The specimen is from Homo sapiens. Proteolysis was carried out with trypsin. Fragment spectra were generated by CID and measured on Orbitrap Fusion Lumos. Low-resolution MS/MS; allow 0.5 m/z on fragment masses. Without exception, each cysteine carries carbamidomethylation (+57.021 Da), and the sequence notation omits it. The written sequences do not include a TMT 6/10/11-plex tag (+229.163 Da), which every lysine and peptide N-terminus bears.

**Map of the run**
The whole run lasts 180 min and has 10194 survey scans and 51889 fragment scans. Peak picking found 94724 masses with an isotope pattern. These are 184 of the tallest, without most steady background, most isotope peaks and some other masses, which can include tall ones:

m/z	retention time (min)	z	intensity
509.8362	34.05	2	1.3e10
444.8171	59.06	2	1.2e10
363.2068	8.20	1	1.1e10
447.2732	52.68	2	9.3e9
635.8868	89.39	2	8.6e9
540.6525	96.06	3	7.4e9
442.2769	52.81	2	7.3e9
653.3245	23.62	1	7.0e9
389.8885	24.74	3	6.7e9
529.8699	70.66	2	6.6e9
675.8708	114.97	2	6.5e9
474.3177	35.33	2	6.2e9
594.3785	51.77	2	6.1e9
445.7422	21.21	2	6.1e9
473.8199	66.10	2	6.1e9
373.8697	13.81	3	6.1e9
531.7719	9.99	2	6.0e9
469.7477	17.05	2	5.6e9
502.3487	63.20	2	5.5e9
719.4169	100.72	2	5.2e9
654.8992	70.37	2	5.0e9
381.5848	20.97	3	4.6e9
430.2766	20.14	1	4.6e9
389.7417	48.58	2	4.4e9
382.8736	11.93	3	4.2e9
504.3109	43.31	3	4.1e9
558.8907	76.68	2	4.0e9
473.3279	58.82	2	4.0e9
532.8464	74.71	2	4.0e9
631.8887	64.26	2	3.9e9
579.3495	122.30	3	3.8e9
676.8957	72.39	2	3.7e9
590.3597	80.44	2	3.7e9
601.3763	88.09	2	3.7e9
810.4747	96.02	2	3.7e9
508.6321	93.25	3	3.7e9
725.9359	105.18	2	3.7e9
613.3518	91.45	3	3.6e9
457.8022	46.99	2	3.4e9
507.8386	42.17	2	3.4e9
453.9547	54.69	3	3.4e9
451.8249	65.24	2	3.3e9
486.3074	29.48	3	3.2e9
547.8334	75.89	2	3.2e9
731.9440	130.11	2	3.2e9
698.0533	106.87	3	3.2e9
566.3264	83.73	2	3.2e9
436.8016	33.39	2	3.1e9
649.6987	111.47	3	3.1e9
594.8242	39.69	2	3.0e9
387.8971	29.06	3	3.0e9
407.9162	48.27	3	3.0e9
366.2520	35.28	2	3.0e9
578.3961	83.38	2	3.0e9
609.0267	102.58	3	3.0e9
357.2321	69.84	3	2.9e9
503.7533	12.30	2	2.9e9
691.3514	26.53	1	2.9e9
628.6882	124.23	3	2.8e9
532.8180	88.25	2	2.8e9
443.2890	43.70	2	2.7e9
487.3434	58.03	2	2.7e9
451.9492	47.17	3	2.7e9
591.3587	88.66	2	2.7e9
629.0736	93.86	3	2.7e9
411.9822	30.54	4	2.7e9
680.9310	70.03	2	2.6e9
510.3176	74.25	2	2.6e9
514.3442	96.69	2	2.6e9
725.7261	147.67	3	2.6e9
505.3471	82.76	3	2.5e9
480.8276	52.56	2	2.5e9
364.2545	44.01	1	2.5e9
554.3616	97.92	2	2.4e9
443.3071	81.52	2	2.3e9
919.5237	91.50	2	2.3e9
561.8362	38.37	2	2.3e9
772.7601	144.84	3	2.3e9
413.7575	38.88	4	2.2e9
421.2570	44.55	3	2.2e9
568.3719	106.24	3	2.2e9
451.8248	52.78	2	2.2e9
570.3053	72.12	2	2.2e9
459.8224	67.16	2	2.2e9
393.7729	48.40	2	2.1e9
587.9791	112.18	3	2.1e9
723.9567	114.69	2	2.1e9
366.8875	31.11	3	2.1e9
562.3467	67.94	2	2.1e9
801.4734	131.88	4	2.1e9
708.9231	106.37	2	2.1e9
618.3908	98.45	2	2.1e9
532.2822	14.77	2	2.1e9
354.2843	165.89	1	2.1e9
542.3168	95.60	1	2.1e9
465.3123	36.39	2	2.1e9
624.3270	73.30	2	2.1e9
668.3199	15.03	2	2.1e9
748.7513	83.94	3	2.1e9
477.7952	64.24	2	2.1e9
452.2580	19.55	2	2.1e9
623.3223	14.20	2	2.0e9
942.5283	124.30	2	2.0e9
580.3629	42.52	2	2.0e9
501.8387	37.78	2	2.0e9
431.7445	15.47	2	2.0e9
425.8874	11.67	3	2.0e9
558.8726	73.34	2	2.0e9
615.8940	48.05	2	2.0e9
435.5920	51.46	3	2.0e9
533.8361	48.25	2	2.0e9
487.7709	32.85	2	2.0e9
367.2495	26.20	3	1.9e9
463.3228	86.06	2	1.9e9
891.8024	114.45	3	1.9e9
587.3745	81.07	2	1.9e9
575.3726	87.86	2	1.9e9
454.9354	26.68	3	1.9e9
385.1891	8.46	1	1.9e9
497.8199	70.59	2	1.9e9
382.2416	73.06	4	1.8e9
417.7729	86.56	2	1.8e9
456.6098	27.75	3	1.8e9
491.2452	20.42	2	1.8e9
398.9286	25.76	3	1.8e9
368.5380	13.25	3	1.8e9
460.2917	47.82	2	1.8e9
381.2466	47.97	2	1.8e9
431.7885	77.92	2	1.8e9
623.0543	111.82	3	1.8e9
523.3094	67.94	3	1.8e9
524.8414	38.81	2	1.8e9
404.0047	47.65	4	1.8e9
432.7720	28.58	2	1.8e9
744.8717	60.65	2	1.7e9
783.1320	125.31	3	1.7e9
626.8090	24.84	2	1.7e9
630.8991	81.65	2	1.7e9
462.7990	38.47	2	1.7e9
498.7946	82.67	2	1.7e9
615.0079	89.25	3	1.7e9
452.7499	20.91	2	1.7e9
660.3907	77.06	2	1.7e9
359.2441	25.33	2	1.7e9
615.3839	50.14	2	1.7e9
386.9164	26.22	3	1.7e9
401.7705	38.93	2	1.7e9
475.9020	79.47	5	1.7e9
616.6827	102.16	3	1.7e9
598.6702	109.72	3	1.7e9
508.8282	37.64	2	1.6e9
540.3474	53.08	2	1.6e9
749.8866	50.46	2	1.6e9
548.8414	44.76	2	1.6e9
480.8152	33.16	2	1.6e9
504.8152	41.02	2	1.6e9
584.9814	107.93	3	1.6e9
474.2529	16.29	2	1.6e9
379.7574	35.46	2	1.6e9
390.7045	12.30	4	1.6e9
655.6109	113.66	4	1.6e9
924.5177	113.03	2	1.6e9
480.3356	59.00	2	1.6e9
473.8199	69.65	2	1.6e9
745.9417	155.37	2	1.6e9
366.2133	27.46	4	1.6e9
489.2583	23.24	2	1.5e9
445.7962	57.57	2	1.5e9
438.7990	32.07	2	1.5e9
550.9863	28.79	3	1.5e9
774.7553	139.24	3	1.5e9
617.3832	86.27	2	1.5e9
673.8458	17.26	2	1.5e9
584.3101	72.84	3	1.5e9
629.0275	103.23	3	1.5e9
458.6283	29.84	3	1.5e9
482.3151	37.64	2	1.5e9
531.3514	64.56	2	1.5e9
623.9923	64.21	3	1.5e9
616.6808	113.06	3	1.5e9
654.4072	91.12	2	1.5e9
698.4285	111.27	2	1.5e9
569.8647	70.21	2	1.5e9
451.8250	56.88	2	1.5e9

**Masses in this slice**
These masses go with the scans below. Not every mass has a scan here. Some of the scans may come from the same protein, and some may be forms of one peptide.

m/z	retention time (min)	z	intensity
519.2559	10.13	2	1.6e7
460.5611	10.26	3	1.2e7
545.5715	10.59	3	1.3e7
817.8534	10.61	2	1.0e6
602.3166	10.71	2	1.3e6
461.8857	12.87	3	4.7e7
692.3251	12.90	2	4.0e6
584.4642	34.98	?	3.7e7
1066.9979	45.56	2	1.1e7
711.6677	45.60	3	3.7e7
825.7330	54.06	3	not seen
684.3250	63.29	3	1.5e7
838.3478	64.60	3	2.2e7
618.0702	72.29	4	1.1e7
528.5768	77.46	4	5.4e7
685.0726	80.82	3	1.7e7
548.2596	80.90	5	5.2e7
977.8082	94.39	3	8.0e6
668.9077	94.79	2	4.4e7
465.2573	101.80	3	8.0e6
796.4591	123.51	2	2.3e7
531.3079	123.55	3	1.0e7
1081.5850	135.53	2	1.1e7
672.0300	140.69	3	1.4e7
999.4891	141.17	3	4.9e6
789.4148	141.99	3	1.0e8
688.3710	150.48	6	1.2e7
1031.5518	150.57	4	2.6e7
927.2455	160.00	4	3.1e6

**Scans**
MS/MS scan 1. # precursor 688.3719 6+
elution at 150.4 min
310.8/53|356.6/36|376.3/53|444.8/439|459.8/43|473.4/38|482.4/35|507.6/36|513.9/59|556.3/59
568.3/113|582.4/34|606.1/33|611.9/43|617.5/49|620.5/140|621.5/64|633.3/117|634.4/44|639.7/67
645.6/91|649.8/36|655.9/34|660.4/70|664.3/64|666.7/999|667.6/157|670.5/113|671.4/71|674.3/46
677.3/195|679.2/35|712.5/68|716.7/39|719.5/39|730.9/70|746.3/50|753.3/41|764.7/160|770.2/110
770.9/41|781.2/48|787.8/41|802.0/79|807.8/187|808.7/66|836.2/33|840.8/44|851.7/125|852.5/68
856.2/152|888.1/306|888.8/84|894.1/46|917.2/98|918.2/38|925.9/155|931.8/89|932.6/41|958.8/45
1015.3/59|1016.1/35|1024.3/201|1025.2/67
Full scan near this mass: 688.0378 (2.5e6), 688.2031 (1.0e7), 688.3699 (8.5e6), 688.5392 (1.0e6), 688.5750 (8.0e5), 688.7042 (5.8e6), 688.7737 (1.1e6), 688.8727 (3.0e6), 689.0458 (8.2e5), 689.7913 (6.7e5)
Hits: {"VNLFTDFDKYMTISDEWDIPEKQPFK as its M+2 isotope": "secure, 98%"}
From: Eukaryotic translation initiation factor 3 subunit B (EIF3B, P55884)
Peak annotations: 376.3 (y1), 556.3 (b3), 620.5 (y3), 621.5 (y3 iso1), 666.7 (y7^2), 764.7 (y15^3), 770.2 (b9^2), 851.7 (b10^2), 917.2 (b11^2), 1024.3 (b13^2)

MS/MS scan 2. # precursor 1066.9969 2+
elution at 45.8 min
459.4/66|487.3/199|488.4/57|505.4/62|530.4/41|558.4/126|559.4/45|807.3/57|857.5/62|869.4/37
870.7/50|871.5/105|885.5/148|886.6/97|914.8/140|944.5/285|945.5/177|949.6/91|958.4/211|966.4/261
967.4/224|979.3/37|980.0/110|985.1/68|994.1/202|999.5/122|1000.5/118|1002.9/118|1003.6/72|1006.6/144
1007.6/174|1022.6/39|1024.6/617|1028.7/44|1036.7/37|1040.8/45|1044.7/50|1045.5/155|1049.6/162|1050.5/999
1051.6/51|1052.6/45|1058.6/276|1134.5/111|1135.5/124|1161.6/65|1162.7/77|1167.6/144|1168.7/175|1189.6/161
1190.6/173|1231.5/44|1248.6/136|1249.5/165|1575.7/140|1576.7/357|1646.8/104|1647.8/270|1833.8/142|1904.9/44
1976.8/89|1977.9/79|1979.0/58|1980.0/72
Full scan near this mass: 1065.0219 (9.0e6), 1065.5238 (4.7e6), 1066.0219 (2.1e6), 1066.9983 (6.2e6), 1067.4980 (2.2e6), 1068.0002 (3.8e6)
Hits: {"AGEAPTENPAPPTQQSSAE with a sodium ion in place of a proton (+21.982 Da); the site is not settled": "uncertain, 40%"}
From: Y-box-binding protein 3 (YBX3, P16989), if the peptide is right
Peak annotations: 459.4 (a3), 487.3 (b3), 488.4 (b3 iso1), 530.4 (a4), 558.4 (b4), 559.4 (b4 iso1), 857.5 (a7), 869.4 (y8), 885.5 (b7), 886.6 (b7 iso1), 966.4 (y9), 999.5 (b8), 1134.5 (y11), 1167.6 (b10), 1231.5 (y12-17), 1248.6 (y12), 1575.7 (y15), 1646.8 (y16)

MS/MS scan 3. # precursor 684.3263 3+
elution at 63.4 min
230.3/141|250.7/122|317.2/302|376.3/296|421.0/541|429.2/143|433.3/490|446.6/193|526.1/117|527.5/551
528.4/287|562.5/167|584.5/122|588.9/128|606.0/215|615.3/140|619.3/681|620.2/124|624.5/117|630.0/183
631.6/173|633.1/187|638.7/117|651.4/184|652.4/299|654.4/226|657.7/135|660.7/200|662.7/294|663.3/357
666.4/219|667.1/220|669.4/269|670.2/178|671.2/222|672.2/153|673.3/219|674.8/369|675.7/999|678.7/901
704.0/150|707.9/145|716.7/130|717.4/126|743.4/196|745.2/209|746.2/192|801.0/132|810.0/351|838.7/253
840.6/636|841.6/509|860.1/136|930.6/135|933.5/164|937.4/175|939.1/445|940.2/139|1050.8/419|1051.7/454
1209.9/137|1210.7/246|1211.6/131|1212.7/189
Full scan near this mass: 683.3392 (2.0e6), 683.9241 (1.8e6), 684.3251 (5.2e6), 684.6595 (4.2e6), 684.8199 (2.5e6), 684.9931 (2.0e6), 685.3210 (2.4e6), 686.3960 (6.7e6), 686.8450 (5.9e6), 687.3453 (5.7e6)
Hits: {"TDGEGEDPECLGEGK": "favoured, 80%"}
From: Immunity-related GTPase family Q protein (IRGQ, Q8WZA9), if the peptide is right
Peak annotations: 376.3 (y1), 433.3 (y2), 562.5 (y3), 619.3 (y4), 620.2 (y4 iso1), 651.4 (b10-18^2), 660.7 (b10^2), 671.2 (b5-18), 678.7 (p-18^3), 707.9 (b11-18^2), 716.7 (b11^2), 745.2 (b12^2), 801.0 (b13-18^2), 810.0 (b13^2), 838.7 (b14^2), 933.5 (b7)

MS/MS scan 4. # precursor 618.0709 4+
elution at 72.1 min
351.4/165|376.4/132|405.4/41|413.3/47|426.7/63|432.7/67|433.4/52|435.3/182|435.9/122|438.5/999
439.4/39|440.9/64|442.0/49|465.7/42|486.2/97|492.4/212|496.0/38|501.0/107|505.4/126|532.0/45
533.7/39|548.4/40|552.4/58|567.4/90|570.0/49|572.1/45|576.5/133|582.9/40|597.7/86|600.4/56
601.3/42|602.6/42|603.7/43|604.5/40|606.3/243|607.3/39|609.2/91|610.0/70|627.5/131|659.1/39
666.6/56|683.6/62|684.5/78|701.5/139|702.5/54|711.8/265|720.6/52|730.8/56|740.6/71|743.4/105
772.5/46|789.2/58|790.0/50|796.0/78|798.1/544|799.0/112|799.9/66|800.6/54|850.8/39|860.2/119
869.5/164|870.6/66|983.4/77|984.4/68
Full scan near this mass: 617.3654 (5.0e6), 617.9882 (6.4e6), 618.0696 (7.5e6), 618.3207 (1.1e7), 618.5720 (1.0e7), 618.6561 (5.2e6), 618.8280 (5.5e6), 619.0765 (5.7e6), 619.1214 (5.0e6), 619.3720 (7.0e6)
Hits: {"QQHQEEEDILDVRDEK": "secure, 99%"}
From: G patch domain-containing protein 4 (GPATCH4, Q5T3I0)
Peak annotations: 376.4 (y1), 438.5 (y5^2), 486.2 (b2), 505.4 (y2), 609.2 (y8^2), 627.5 (b8^2), 666.6 (y9^2), 798.1 (b11^2), 860.2 (y12^2)

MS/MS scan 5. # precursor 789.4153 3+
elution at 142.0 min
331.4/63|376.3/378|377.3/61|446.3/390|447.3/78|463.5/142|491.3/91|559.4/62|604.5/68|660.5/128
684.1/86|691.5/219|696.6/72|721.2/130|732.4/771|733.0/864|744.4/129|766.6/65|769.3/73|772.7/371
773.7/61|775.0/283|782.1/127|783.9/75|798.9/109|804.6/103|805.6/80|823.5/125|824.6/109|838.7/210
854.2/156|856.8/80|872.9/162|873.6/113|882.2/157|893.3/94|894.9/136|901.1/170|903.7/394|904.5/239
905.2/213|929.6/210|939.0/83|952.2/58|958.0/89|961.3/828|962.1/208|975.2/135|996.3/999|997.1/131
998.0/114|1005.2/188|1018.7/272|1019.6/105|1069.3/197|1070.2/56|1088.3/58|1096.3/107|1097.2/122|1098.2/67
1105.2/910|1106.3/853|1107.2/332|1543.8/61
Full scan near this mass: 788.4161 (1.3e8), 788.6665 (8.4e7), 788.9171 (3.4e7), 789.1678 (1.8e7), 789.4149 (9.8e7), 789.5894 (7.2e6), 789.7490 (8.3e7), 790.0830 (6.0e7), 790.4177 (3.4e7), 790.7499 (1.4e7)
Hits: {"TDITYPAGFMDVISIDK and a sodium ion in place of a proton (+21.982 Da), position not fixed by the fragments": "probable, 90%"}
From: Small ribosomal subunit protein eS4, X isoform (RPS4X, P62701)
Peak annotations: 331.4 (b1), 376.3 (y1), 377.3 (y1 iso1), 446.3 (b2), 447.3 (b2 iso1), 491.3 (y2), 559.4 (b3), 604.5 (y3), 660.5 (b4), 691.5 (y4), 732.4 (b11^2), 772.7 (y12^2), 782.1 (b12^2), 783.9 (p-18^3), 804.6 (y5), 823.5 (b5), 838.7 (b13^2), 854.2 (y13^2), 872.9 (b14-18^2), 882.2 (b14^2), 903.7 (y6), 929.6 (b15-18^2), 952.2 (y15-18^2), 961.3 (y15^2), 996.3 (b16^2), 1018.7 (y16^2), 1543.8 (y12)

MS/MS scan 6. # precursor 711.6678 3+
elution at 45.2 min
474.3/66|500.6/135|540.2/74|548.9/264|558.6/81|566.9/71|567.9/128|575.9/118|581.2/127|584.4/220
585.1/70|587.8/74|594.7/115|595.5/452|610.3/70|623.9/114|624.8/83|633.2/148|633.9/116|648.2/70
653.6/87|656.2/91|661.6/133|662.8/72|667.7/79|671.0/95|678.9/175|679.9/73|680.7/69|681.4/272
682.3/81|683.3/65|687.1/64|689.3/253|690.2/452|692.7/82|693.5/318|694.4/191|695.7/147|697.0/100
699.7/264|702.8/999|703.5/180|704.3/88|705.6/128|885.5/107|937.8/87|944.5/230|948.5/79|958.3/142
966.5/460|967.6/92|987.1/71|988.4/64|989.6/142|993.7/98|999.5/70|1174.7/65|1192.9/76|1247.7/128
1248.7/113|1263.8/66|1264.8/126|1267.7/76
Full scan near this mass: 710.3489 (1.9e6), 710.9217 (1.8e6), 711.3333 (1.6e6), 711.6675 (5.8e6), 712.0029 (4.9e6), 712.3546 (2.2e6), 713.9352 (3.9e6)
Hits: {"AGEAPTENPAPPTQQSSAE, carrying a sodium ion in place of a proton (+21.982 Da) at an undetermined site": "uncertain, 40%"}
From: Y-box-binding protein 3 (YBX3, P16989), if the peptide is right
Peak annotations: 548.9 (b9^2), 584.4 (b10^2), 623.9 (b11-18^2), 633.2 (b11^2), 681.4 (b12^2), 885.5 (b7), 966.5 (y9), 967.6 (y9 iso1), 999.5 (b8), 1264.8 (b11)

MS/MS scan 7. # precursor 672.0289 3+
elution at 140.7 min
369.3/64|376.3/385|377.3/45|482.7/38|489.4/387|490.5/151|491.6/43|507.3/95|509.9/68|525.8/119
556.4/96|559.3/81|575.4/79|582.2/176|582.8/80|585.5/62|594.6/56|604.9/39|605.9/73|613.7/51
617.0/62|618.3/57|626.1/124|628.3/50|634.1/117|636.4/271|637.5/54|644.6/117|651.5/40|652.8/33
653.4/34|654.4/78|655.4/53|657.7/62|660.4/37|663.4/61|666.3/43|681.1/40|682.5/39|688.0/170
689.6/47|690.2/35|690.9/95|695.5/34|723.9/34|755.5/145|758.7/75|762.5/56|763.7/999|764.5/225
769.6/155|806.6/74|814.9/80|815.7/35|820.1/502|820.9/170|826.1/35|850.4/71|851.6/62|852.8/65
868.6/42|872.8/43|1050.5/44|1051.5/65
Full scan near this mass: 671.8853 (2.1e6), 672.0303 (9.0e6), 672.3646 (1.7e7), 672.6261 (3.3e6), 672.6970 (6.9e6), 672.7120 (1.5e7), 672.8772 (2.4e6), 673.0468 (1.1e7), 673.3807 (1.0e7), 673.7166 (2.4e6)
Hits: {"ECMTVAEISQFLK": "secure, 99%"}
From: ADP-ribosylation factor-like protein 5A (ARL5A, Q9Y689)
Peak annotations: 376.3 (y1), 377.3 (y1 iso1), 489.4 (y2), 490.5 (y2 iso1), 525.8 (b7^2), 582.2 (b8^2), 626.1 (b9^2), 636.4 (y3), 637.5 (y3 iso1), 763.7 (b11^2), 820.1 (b12^2), 850.4 (b5), 1050.5 (b7)

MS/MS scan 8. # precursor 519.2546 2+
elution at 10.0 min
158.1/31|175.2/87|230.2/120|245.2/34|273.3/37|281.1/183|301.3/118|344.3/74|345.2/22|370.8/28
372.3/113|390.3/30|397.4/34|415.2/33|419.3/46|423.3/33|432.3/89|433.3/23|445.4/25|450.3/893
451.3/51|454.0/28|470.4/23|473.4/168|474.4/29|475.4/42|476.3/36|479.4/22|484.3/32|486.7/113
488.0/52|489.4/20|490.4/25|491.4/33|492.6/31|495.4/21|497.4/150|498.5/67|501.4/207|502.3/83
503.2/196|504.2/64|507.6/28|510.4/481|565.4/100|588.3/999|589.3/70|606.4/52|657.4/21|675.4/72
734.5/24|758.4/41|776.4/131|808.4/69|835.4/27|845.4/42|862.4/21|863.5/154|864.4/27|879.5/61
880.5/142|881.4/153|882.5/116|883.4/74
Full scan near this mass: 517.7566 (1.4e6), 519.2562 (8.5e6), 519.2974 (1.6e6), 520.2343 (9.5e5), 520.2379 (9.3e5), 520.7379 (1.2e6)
Hits: {"GGEDSTSR": "probable, 90%"}
From: RNA-binding protein 15 (RBM15, Q96T37)
Peak annotations: 175.2 (y1), 245.2 (y2-17), 344.3 (b2), 432.3 (y4-18), 445.4 (a3), 450.3 (y4), 451.3 (y4 iso1), 473.4 (b3), 474.4 (b3 iso1), 510.4 (p-18^2), 565.4 (y5), 588.3 (b4), 589.3 (b4 iso1), 657.4 (b5-18), 675.4 (b5), 758.4 (b6-18), 776.4 (b6), 835.4 (a7), 845.4 (b7-18), 863.5 (b7), 864.4 (b7 iso1)

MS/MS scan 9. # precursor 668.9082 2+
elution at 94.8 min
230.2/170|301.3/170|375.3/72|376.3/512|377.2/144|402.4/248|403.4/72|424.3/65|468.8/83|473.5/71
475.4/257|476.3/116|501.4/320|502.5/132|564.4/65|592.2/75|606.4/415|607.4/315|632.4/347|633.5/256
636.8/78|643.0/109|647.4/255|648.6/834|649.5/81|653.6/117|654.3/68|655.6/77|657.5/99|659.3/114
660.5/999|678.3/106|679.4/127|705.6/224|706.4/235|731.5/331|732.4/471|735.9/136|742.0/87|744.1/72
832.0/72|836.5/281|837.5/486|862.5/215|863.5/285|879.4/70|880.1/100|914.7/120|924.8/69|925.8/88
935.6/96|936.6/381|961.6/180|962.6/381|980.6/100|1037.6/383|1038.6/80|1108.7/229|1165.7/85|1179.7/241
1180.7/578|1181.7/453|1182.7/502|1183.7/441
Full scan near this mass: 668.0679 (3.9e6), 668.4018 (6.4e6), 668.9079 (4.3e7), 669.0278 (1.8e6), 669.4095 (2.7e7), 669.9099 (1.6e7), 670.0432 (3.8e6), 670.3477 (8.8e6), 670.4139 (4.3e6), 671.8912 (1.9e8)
Hits: {"ATVMVMVK": "secure, 99%"}
From: Renin receptor (ATP6AP2, O75787)
Peak annotations: 301.3 (b1), 376.3 (y1), 377.2 (y1 iso1), 402.4 (b2), 403.4 (b2 iso1), 473.5 (a3), 475.4 (y2), 501.4 (b3), 502.5 (b3 iso1), 606.4 (y3), 632.4 (b4), 705.6 (y4), 731.5 (b5), 836.5 (y5), 862.5 (b6), 935.6 (y6), 961.6 (b7)

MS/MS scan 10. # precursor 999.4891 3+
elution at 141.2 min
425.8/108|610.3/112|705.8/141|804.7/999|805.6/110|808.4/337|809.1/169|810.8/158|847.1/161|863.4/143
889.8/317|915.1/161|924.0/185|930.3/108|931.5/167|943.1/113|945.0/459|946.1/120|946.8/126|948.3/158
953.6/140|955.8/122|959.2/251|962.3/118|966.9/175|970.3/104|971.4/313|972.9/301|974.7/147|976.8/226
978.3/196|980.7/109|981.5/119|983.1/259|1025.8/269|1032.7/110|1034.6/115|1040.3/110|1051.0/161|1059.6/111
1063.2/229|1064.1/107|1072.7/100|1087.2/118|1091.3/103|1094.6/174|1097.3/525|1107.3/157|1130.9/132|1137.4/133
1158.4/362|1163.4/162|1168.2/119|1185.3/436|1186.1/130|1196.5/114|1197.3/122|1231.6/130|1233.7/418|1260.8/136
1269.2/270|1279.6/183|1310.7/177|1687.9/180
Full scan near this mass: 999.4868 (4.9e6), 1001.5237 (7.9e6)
Hits: {"YIMSNSGDYEILYWDIPNGCK": "probable, 90%"}
From: Echinoderm microtubule-associated protein-like 4 (EML4, Q9HC35)
Peak annotations: 804.7 (y11^2), 808.4 (b12^2), 889.8 (b13^2), 983.1 (b14^2), 1032.7 (y7), 1097.3 (b16^2), 1137.4 (y17^2), 1260.8 (b9)

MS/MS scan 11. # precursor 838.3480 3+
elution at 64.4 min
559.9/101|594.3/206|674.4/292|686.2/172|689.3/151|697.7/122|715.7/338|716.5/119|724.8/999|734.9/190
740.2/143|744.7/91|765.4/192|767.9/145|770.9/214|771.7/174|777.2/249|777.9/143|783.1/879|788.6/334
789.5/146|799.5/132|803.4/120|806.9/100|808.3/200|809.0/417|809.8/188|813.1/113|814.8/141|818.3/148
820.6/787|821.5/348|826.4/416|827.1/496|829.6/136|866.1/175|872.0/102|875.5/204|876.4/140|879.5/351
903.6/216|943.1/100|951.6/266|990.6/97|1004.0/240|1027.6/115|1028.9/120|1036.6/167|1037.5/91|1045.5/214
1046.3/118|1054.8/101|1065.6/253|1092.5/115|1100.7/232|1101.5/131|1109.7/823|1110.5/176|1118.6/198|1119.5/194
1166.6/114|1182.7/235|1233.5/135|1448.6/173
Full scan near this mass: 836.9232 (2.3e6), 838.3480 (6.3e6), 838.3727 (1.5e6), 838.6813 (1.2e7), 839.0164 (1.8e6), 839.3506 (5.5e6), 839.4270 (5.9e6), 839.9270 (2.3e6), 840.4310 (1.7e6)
Hits: {"TQDDGEDENNTWNGNSTQQM": "probable, 90%"}
From: UBX domain-containing protein 4 (UBXN4, Q92575)
Peak annotations: 594.3 (y5), 674.4 (b10^2), 689.3 (b4), 724.8 (b11^2), 765.4 (y7), 809.0 (b12-18^2), 818.3 (b12^2), 866.1 (b13-18^2), 875.5 (b6), 876.4 (b6 iso1), 879.5 (y8), 903.6 (b14^2), 951.6 (b15-18^2), 990.6 (b7), 1004.0 (b16^2), 1054.8 (b17^2), 1065.6 (y9), 1109.7 (b18-18^2), 1118.6 (b18^2), 1166.6 (y10), 1182.7 (b19^2), 1233.5 (b9), 1448.6 (b11)

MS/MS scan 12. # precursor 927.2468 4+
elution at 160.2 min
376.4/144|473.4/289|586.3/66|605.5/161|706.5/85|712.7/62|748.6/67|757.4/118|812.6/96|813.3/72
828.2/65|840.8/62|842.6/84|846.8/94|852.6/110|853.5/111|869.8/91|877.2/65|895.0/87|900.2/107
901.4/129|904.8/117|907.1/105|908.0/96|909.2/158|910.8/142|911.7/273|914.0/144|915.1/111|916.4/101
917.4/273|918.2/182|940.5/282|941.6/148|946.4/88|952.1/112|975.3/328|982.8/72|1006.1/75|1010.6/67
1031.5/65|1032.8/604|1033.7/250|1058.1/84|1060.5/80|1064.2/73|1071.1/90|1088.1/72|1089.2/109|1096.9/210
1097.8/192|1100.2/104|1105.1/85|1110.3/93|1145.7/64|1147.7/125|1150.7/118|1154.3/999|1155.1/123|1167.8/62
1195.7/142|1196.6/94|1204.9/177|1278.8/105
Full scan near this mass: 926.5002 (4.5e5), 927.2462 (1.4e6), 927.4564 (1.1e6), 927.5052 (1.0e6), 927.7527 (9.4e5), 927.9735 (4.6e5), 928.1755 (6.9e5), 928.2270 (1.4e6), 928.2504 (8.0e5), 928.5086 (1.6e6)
Hits: {"YLVTFSPLM(+15.99)DTQDDPQAIIIWDILTGHK as its M+1 isotope": "favoured, 80%"}
From: Eukaryotic translation initiation factor 3 subunit B (EIF3B, P55884), if the peptide is right
Peak annotations: 376.4 (y1), 605.5 (b3), 706.5 (b4), 852.6 (y20^3), 853.5 (b5), 940.5 (b6), 941.6 (b6 iso1), 975.3 (y15^2), 1032.8 (y16^2), 1096.9 (y17^2), 1150.7 (b8), 1204.9 (y19^2)

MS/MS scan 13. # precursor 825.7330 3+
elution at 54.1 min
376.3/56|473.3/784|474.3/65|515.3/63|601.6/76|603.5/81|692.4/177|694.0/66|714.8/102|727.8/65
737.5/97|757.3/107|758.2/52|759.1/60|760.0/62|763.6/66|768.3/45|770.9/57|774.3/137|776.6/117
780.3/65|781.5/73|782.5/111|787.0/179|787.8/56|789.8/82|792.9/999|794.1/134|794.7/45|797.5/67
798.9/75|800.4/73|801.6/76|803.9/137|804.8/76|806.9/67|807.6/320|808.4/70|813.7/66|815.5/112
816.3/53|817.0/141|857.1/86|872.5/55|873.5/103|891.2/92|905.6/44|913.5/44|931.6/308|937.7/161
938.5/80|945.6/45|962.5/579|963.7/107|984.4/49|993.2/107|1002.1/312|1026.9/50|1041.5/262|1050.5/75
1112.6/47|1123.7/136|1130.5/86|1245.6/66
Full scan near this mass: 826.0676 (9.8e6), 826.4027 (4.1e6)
Hits: {"DENESSAPADGEGGSELQPK": "secure, 99%"}
From: Telomeric repeat-binding factor 2 (TERF2, Q15554)
Peak annotations: 376.3 (y1), 473.3 (y2), 757.3 (y13^2), 792.9 (y14^2), 817.0 (b15^2), 891.2 (b6), 913.5 (y6-17), 962.5 (b7), 993.2 (b18-18^2 or y18-17^2), 1002.1 (b18^2), 1041.5 (b8-18 or b19-18^2), 1050.5 (b19^2), 1112.6 (b9-18), 1130.5 (b9), 1245.6 (b10)

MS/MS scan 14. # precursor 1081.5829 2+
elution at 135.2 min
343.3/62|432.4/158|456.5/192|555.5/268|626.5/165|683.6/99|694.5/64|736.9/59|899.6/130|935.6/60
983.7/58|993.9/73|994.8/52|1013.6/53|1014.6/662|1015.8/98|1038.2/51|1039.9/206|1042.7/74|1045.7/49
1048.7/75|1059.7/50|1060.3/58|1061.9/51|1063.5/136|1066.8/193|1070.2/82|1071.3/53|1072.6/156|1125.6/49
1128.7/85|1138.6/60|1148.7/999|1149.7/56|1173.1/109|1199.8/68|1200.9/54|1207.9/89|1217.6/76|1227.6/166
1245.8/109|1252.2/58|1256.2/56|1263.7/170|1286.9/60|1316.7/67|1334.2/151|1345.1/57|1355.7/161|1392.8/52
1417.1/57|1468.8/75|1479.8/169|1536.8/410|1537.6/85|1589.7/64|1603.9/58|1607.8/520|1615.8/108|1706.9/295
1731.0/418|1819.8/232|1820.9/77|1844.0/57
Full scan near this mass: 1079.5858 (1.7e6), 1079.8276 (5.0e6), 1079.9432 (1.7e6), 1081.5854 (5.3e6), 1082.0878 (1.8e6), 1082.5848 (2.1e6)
Hits: {"LLVAGSEDGGVQLFDISGR": "secure, 99%"}
From: U3 small nucleolar RNA-associated protein 15 homolog (UTP15, Q8TED0)
Peak annotations: 343.3 (b1), 432.4 (y4), 456.5 (b2), 555.5 (b3), 626.5 (b4), 683.6 (b5), 694.5 (y6), 899.6 (b7), 935.6 (y8), 1014.6 (b8), 1015.8 (b8 iso1), 1072.6 (p-18^2), 1128.7 (b10), 1148.7 (y11), 1149.7 (y11 iso1), 1199.8 (a11), 1227.6 (b11), 1263.7 (y12), 1355.7 (b12), 1392.8 (y13), 1468.8 (b13), 1479.8 (y14), 1536.8 (y15), 1537.6 (y15 iso1), 1589.7 (y16-18), 1607.8 (y16), 1615.8 (b14), 1706.9 (y17), 1731.0 (b15), 1819.8 (y18), 1820.9 (y18 iso1), 1844.0 (b16)

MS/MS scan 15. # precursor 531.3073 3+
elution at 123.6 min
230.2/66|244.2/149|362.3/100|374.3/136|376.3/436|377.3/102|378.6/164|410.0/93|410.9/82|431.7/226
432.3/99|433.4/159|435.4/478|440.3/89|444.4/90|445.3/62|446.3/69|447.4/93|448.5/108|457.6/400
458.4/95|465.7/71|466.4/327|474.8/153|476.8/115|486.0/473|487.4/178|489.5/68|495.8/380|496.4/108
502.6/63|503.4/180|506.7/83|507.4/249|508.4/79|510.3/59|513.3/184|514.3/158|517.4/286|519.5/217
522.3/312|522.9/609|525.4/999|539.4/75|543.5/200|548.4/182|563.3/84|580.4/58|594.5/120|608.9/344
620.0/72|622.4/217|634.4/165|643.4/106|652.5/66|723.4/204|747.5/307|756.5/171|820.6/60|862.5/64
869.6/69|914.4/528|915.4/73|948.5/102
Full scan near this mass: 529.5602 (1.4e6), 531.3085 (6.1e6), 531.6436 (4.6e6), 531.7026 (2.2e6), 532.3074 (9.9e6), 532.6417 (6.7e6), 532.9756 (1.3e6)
Hits: {"DGLQLLTDMK": "secure, 99%"}
From: Pentatricopeptide repeat-containing protein 1, mitochondrial (PTCD1, O75127)
Peak annotations: 362.3 (y4^2), 374.3 (a2), 376.3 (y1), 377.3 (y1 iso1), 435.4 (b6^2), 476.8 (b7-18^2), 486.0 (b7^2), 487.4 (a3), 507.4 (y2), 508.4 (y2 iso1), 525.4 (p-18^3), 539.4 (y7^2), 543.5 (b8^2), 608.9 (b9^2), 622.4 (y3), 643.4 (b4), 723.4 (y4), 756.5 (b5), 869.6 (b6)

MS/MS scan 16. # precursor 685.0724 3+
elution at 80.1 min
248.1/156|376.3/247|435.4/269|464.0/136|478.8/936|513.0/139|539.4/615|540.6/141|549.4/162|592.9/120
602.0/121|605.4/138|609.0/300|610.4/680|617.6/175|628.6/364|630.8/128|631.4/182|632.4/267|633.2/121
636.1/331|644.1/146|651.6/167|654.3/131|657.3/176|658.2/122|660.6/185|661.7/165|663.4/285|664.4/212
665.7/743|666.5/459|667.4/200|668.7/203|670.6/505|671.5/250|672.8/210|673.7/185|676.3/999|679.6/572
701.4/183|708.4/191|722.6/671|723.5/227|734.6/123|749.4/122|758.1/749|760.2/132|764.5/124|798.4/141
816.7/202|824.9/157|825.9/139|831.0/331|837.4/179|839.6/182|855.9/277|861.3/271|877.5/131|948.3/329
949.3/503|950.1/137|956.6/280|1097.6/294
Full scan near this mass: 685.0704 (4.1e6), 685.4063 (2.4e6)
Hits: {"KNPASPYNLAYK": "secure, 99%"}
From: Renin receptor (ATP6AP2, O75787)
Peak annotations: 376.3 (y1), 435.4 (b4^2), 478.8 (b5^2), 539.4 (y2), 549.4 (y7^2), 592.9 (y8^2), 609.0 (b7^2), 610.4 (y3), 628.6 (y9^2), 665.7 (b8^2), 701.4 (b2), 722.6 (b9^2), 723.5 (y4), 758.1 (b10^2), 837.4 (y5), 839.6 (b11^2), 956.6 (b5), 1097.6 (y7)

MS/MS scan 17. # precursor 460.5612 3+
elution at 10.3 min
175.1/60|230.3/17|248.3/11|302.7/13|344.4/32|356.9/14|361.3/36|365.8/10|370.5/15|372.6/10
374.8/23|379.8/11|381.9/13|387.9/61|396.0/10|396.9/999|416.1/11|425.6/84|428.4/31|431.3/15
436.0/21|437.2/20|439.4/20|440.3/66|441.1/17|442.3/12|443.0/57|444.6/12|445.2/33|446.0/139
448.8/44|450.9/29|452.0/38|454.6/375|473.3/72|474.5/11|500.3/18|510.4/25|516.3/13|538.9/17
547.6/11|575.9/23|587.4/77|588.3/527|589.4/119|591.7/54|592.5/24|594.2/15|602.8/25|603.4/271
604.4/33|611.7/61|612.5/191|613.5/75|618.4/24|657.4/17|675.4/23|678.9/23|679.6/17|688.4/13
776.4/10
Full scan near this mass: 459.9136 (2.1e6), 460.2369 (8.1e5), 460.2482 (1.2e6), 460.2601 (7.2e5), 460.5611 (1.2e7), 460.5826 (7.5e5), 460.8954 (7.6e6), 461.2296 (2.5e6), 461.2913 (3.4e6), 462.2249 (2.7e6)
Relative to scan 8, the neutral mass is about 342.17 Da heavier. Shared peaks include that scan's b3, b4, b5 and y1.
Hits: {"GGEDSTSRGER": "secure, 99%"}
From: RNA-binding protein 15 (RBM15, Q96T37)
Peak annotations: 175.1 (y1), 361.3 (y3), 396.9 (y7^2), 446.0 (y8-17^2), 473.3 (b3), 474.5 (b3 iso1), 587.4 (y5-17), 588.3 (b4), 589.4 (b4 iso1), 603.4 (b10^2), 675.4 (b5)

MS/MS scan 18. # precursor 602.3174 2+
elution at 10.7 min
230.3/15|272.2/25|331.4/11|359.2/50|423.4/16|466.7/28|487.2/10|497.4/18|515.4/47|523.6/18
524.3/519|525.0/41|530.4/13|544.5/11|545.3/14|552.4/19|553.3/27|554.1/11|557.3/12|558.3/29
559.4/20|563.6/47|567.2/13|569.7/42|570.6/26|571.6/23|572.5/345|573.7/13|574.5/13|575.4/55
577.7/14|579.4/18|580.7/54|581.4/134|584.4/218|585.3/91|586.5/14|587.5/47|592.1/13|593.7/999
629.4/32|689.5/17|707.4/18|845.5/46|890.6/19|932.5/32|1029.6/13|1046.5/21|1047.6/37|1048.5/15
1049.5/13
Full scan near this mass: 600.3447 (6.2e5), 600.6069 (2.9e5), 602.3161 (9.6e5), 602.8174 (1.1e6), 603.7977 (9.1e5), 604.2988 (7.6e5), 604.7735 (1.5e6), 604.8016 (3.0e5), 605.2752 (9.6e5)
Hits: {"ESENSRPR": "secure, 99%"}
From: Arginine-glutamic acid dipeptide repeats protein (RERE, Q9P2R6)
Peak annotations: 272.2 (y2), 359.2 (b1), 515.4 (y4), 558.3 (b3-17), 575.4 (b3), 593.7 (p-18^2), 629.4 (y5), 845.5 (y7), 932.5 (b6), 1029.6 (b7)

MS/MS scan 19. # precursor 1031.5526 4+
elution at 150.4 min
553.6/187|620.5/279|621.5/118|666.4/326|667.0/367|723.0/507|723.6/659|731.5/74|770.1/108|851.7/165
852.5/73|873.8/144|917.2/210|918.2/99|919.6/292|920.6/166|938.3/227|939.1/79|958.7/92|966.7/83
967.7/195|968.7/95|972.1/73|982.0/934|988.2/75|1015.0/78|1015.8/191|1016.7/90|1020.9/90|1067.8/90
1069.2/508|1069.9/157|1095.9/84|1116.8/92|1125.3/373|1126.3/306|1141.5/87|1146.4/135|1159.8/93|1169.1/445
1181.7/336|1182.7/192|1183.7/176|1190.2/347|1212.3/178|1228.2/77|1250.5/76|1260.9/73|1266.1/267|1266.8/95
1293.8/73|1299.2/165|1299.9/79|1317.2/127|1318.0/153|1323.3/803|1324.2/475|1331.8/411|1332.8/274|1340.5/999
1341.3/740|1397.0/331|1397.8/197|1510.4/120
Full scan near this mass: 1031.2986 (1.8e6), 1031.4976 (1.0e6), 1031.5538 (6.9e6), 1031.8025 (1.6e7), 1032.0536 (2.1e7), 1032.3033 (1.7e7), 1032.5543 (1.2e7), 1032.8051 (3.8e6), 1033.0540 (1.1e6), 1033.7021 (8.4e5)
Hits: {"VNLFTDFDKYMTISDEWDIPEKQPFK": "secure, 99%"}
From: Eukaryotic translation initiation factor 3 subunit B (EIF3B, P55884)
Peak annotations: 553.6 (y5^2), 620.5 (y3), 621.5 (y3 iso1), 666.4 (y7^2), 723.0 (y8^2), 731.5 (y4-17), 770.1 (b9^2), 851.7 (b10^2), 873.8 (y10^2), 917.2 (b11^2), 919.6 (b6), 920.6 (b6 iso1), 938.3 (y11^2), 967.7 (b12^2), 982.0 (y18^3), 1067.8 (b14^2), 1069.2 (y20^3), 1095.9 (y14^2), 1125.3 (b15^2), 1146.4 (y15^2), 1181.7 (b8), 1182.7 (b8 iso1), 1266.1 (y25^3), 1331.8 (y7), 1332.8 (y7 iso1), 1340.5 (b18^2), 1397.0 (b19^2)

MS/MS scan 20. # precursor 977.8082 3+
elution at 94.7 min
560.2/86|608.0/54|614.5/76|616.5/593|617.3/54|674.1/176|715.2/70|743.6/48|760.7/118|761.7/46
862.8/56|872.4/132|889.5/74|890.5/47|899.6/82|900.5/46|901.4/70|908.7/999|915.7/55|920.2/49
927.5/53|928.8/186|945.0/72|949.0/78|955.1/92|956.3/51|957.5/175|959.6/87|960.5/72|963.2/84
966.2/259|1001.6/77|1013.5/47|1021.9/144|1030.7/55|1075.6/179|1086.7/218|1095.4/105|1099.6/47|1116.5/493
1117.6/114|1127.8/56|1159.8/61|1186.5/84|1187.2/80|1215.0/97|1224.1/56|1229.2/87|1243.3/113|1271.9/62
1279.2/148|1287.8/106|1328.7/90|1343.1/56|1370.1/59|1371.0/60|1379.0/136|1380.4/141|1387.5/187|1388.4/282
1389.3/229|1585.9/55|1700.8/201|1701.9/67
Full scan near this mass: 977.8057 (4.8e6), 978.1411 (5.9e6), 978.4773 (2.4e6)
Hits: {"QQQEEEDLNLEDRGEETVLGGGTR": "secure, 99%"}
From: G patch domain-containing protein 4 (GPATCH4, Q5T3I0)
Peak annotations: 560.2 (y6), 614.5 (b3), 616.5 (y12^2), 674.1 (y13^2), 872.4 (b5), 889.5 (y9), 890.5 (y9 iso1), 899.6 (y17-18^2), 908.7 (y17^2), 928.8 (b13^2), 966.2 (y18^2), 1030.7 (y19^2), 1075.6 (y11), 1086.7 (b16^2), 1095.4 (y20^2), 1099.6 (b7-17), 1116.5 (b7), 1117.6 (b7 iso1), 1159.8 (y21^2), 1186.5 (b18^2), 1243.3 (b19^2), 1271.9 (b20^2), 1287.8 (y23^2), 1328.7 (b22^2 or y13-18), 1585.9 (b11), 1700.8 (b12), 1701.9 (b12 iso1)

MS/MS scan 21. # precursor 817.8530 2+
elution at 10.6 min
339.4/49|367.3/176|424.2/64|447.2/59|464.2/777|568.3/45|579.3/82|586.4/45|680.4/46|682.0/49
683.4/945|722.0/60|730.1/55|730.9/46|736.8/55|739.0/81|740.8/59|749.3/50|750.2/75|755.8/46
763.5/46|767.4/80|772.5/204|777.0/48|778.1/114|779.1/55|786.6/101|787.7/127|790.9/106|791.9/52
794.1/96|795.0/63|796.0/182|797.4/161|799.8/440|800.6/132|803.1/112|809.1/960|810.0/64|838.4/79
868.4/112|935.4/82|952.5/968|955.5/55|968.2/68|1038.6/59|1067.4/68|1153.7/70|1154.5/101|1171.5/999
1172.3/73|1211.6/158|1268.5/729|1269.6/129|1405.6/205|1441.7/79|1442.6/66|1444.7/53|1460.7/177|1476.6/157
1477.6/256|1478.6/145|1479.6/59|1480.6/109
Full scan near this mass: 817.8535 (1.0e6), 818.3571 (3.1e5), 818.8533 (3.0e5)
Hits: {"HGGSDNASTDCER": "secure, 99%"}
From: Nardilysin (NRDC, O43847)
Peak annotations: 339.4 (a1), 367.3 (b1), 424.2 (b2), 447.2 (y3-17), 464.2 (y3), 568.3 (b4), 579.3 (y4), 680.4 (y5), 683.4 (b5), 749.3 (y6-18), 750.2 (y6-17), 767.4 (y6), 797.4 (b6), 809.1 (p-18^2), 838.4 (y7), 868.4 (b7), 935.4 (y8-17), 952.5 (y8), 955.5 (b8), 1038.6 (b9-18), 1067.4 (y9), 1153.7 (b10-18), 1154.5 (y10), 1171.5 (b10), 1211.6 (y11), 1268.5 (y12), 1269.6 (y12 iso1), 1460.7 (b12)

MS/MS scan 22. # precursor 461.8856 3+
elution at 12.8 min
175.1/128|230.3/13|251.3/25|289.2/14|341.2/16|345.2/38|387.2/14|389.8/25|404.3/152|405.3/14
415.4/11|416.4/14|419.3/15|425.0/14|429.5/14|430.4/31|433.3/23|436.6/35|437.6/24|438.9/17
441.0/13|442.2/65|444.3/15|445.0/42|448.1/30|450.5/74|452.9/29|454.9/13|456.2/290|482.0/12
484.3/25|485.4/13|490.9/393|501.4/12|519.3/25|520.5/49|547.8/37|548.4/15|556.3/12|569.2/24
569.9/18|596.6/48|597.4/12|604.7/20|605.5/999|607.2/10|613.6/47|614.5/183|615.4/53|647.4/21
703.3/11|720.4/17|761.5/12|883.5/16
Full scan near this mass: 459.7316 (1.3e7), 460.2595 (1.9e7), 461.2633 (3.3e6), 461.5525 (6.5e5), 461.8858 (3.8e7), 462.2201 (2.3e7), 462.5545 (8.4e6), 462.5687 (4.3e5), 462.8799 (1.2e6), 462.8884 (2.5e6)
Hits: {"DRYNSDNDR": "secure, 99%"}
From: RNA-binding protein 15 (RBM15, Q96T37)
Peak annotations: 175.1 (y1), 345.2 (b1), 389.8 (b4^2), 404.3 (y3), 405.3 (y3 iso1), 442.2 (y7^2), 456.2 (p-18^3), 484.3 (b2-17), 490.9 (b6^2), 519.3 (y4), 520.5 (y8^2), 547.8 (b7^2), 605.5 (b8^2), 647.4 (b3-17)

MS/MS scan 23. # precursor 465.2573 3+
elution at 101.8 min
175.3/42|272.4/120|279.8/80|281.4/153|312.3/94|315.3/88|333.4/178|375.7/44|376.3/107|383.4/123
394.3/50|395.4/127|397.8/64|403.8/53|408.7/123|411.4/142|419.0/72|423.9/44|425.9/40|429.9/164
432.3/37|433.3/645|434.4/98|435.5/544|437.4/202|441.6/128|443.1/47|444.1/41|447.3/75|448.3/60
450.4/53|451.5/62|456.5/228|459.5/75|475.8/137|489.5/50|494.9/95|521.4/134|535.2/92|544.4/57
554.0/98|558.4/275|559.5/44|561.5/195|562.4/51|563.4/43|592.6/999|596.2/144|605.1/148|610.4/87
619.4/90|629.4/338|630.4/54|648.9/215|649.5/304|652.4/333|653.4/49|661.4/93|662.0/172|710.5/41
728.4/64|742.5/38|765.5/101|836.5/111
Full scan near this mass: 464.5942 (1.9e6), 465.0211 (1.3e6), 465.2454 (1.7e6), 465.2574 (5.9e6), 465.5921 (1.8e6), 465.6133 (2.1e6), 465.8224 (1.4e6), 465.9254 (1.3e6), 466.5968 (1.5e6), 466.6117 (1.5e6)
Hits: {"YQMLAFVHR": "secure, 99%"}
From: ARF GTPase-activating protein GIT2 (GIT2, Q14161)
Peak annotations: 175.3 (y1), 279.8 (y4^2), 312.3 (y2), 315.3 (y5^2), 383.4 (b4^2), 394.3 (y3-17), 411.4 (y3), 419.0 (b5^2), 437.4 (y7^2), 521.4 (b2), 558.4 (y4), 559.5 (y4 iso1), 610.4 (b8^2), 629.4 (y5), 630.4 (y5 iso1), 652.4 (b3), 653.4 (b3 iso1), 742.5 (y6), 765.5 (b4), 836.5 (b5)

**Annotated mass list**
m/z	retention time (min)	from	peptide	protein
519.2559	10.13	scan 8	GGEDSTSR	RBM15
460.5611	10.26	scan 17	GGEDSTSRGER	RBM15
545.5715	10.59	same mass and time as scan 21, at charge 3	HGGSDNASTDCER	NRDC
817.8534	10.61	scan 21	HGGSDNASTDCER	NRDC
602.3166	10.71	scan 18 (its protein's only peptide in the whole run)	ESENSRPR	RERE (rests on one peptide)
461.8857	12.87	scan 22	DRYNSDNDR	RBM15
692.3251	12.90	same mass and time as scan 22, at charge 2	DRYNSDNDR	RBM15
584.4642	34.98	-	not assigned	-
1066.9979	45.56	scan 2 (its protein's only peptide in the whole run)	AGEAPTENPAPPTQQSSAE plus a sodium ion in place of a proton (+21.982 Da), site not determined (only a guess)	YBX3, if the peptide is right (rests on one peptide)
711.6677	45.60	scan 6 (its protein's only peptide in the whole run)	AGEAPTENPAPPTQQSSAE + a sodium ion in place of a proton (+21.982 Da) (site open) (only a guess)	YBX3, if the peptide is right (rests on one peptide)
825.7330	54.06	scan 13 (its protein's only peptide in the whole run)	DENESSAPADGEGGSELQPK	TERF2 (rests on one peptide)
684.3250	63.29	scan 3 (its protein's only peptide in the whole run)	TDGEGEDPECLGEGK (uncertain)	IRGQ, if the peptide is right (rests on one peptide)
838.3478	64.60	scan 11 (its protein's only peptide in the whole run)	TQDDGEDENNTWNGNSTQQM	UBXN4 (rests on one peptide)
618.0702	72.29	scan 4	QQHQEEEDILDVRDEK	GPATCH4
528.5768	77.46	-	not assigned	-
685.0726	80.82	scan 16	KNPASPYNLAYK	ATP6AP2
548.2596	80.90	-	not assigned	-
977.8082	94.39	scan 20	QQQEEEDLNLEDRGEETVLGGGTR	GPATCH4
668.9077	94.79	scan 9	ATVMVMVK	ATP6AP2
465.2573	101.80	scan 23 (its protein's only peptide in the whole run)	YQMLAFVHR	GIT2 (rests on one peptide)
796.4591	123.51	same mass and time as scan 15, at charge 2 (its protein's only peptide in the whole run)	DGLQLLTDMK	PTCD1 (rests on one peptide)
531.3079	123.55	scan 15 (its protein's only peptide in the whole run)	DGLQLLTDMK	PTCD1 (rests on one peptide)
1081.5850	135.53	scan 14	LLVAGSEDGGVQLFDISGR	UTP15
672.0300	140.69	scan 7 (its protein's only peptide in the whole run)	ECMTVAEISQFLK	ARL5A (rests on one peptide)
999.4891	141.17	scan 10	YIMSNSGDYEILYWDIPNGCK	EML4
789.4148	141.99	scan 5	TDITYPAGFMDVISIDK and a sodium ion in place of a proton (+21.982 Da), position not fixed by the fragments	RPS4X
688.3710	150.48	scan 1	VNLFTDFDKYMTISDEWDIPEKQPFK as its M+2 isotope	EIF3B
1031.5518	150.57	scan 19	VNLFTDFDKYMTISDEWDIPEKQPFK	EIF3B
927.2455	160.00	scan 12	YLVTFSPLM(+15.99)DTQDDPQAIIIWDILTGHK as its M+1 isotope (uncertain)	EIF3B, if the peptide is right

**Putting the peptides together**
- Scans 4 and 20: 2 peptides of G patch domain-containing protein 4 (GPATCH4, Q5T3I0). These scans cover residues 340-363 and 383-398 of its 446 residues.
- Scans 8, 17 and 22: 3 peptides of RNA-binding protein 15 (RBM15, Q96T37). These scans cover residues 60-70 and 682-690 of its 977 residues.
- Scans 9 and 16: 2 peptides of Renin receptor (ATP6AP2, O75787). These scans cover residues 74-81 and 287-298 of its 350 residues.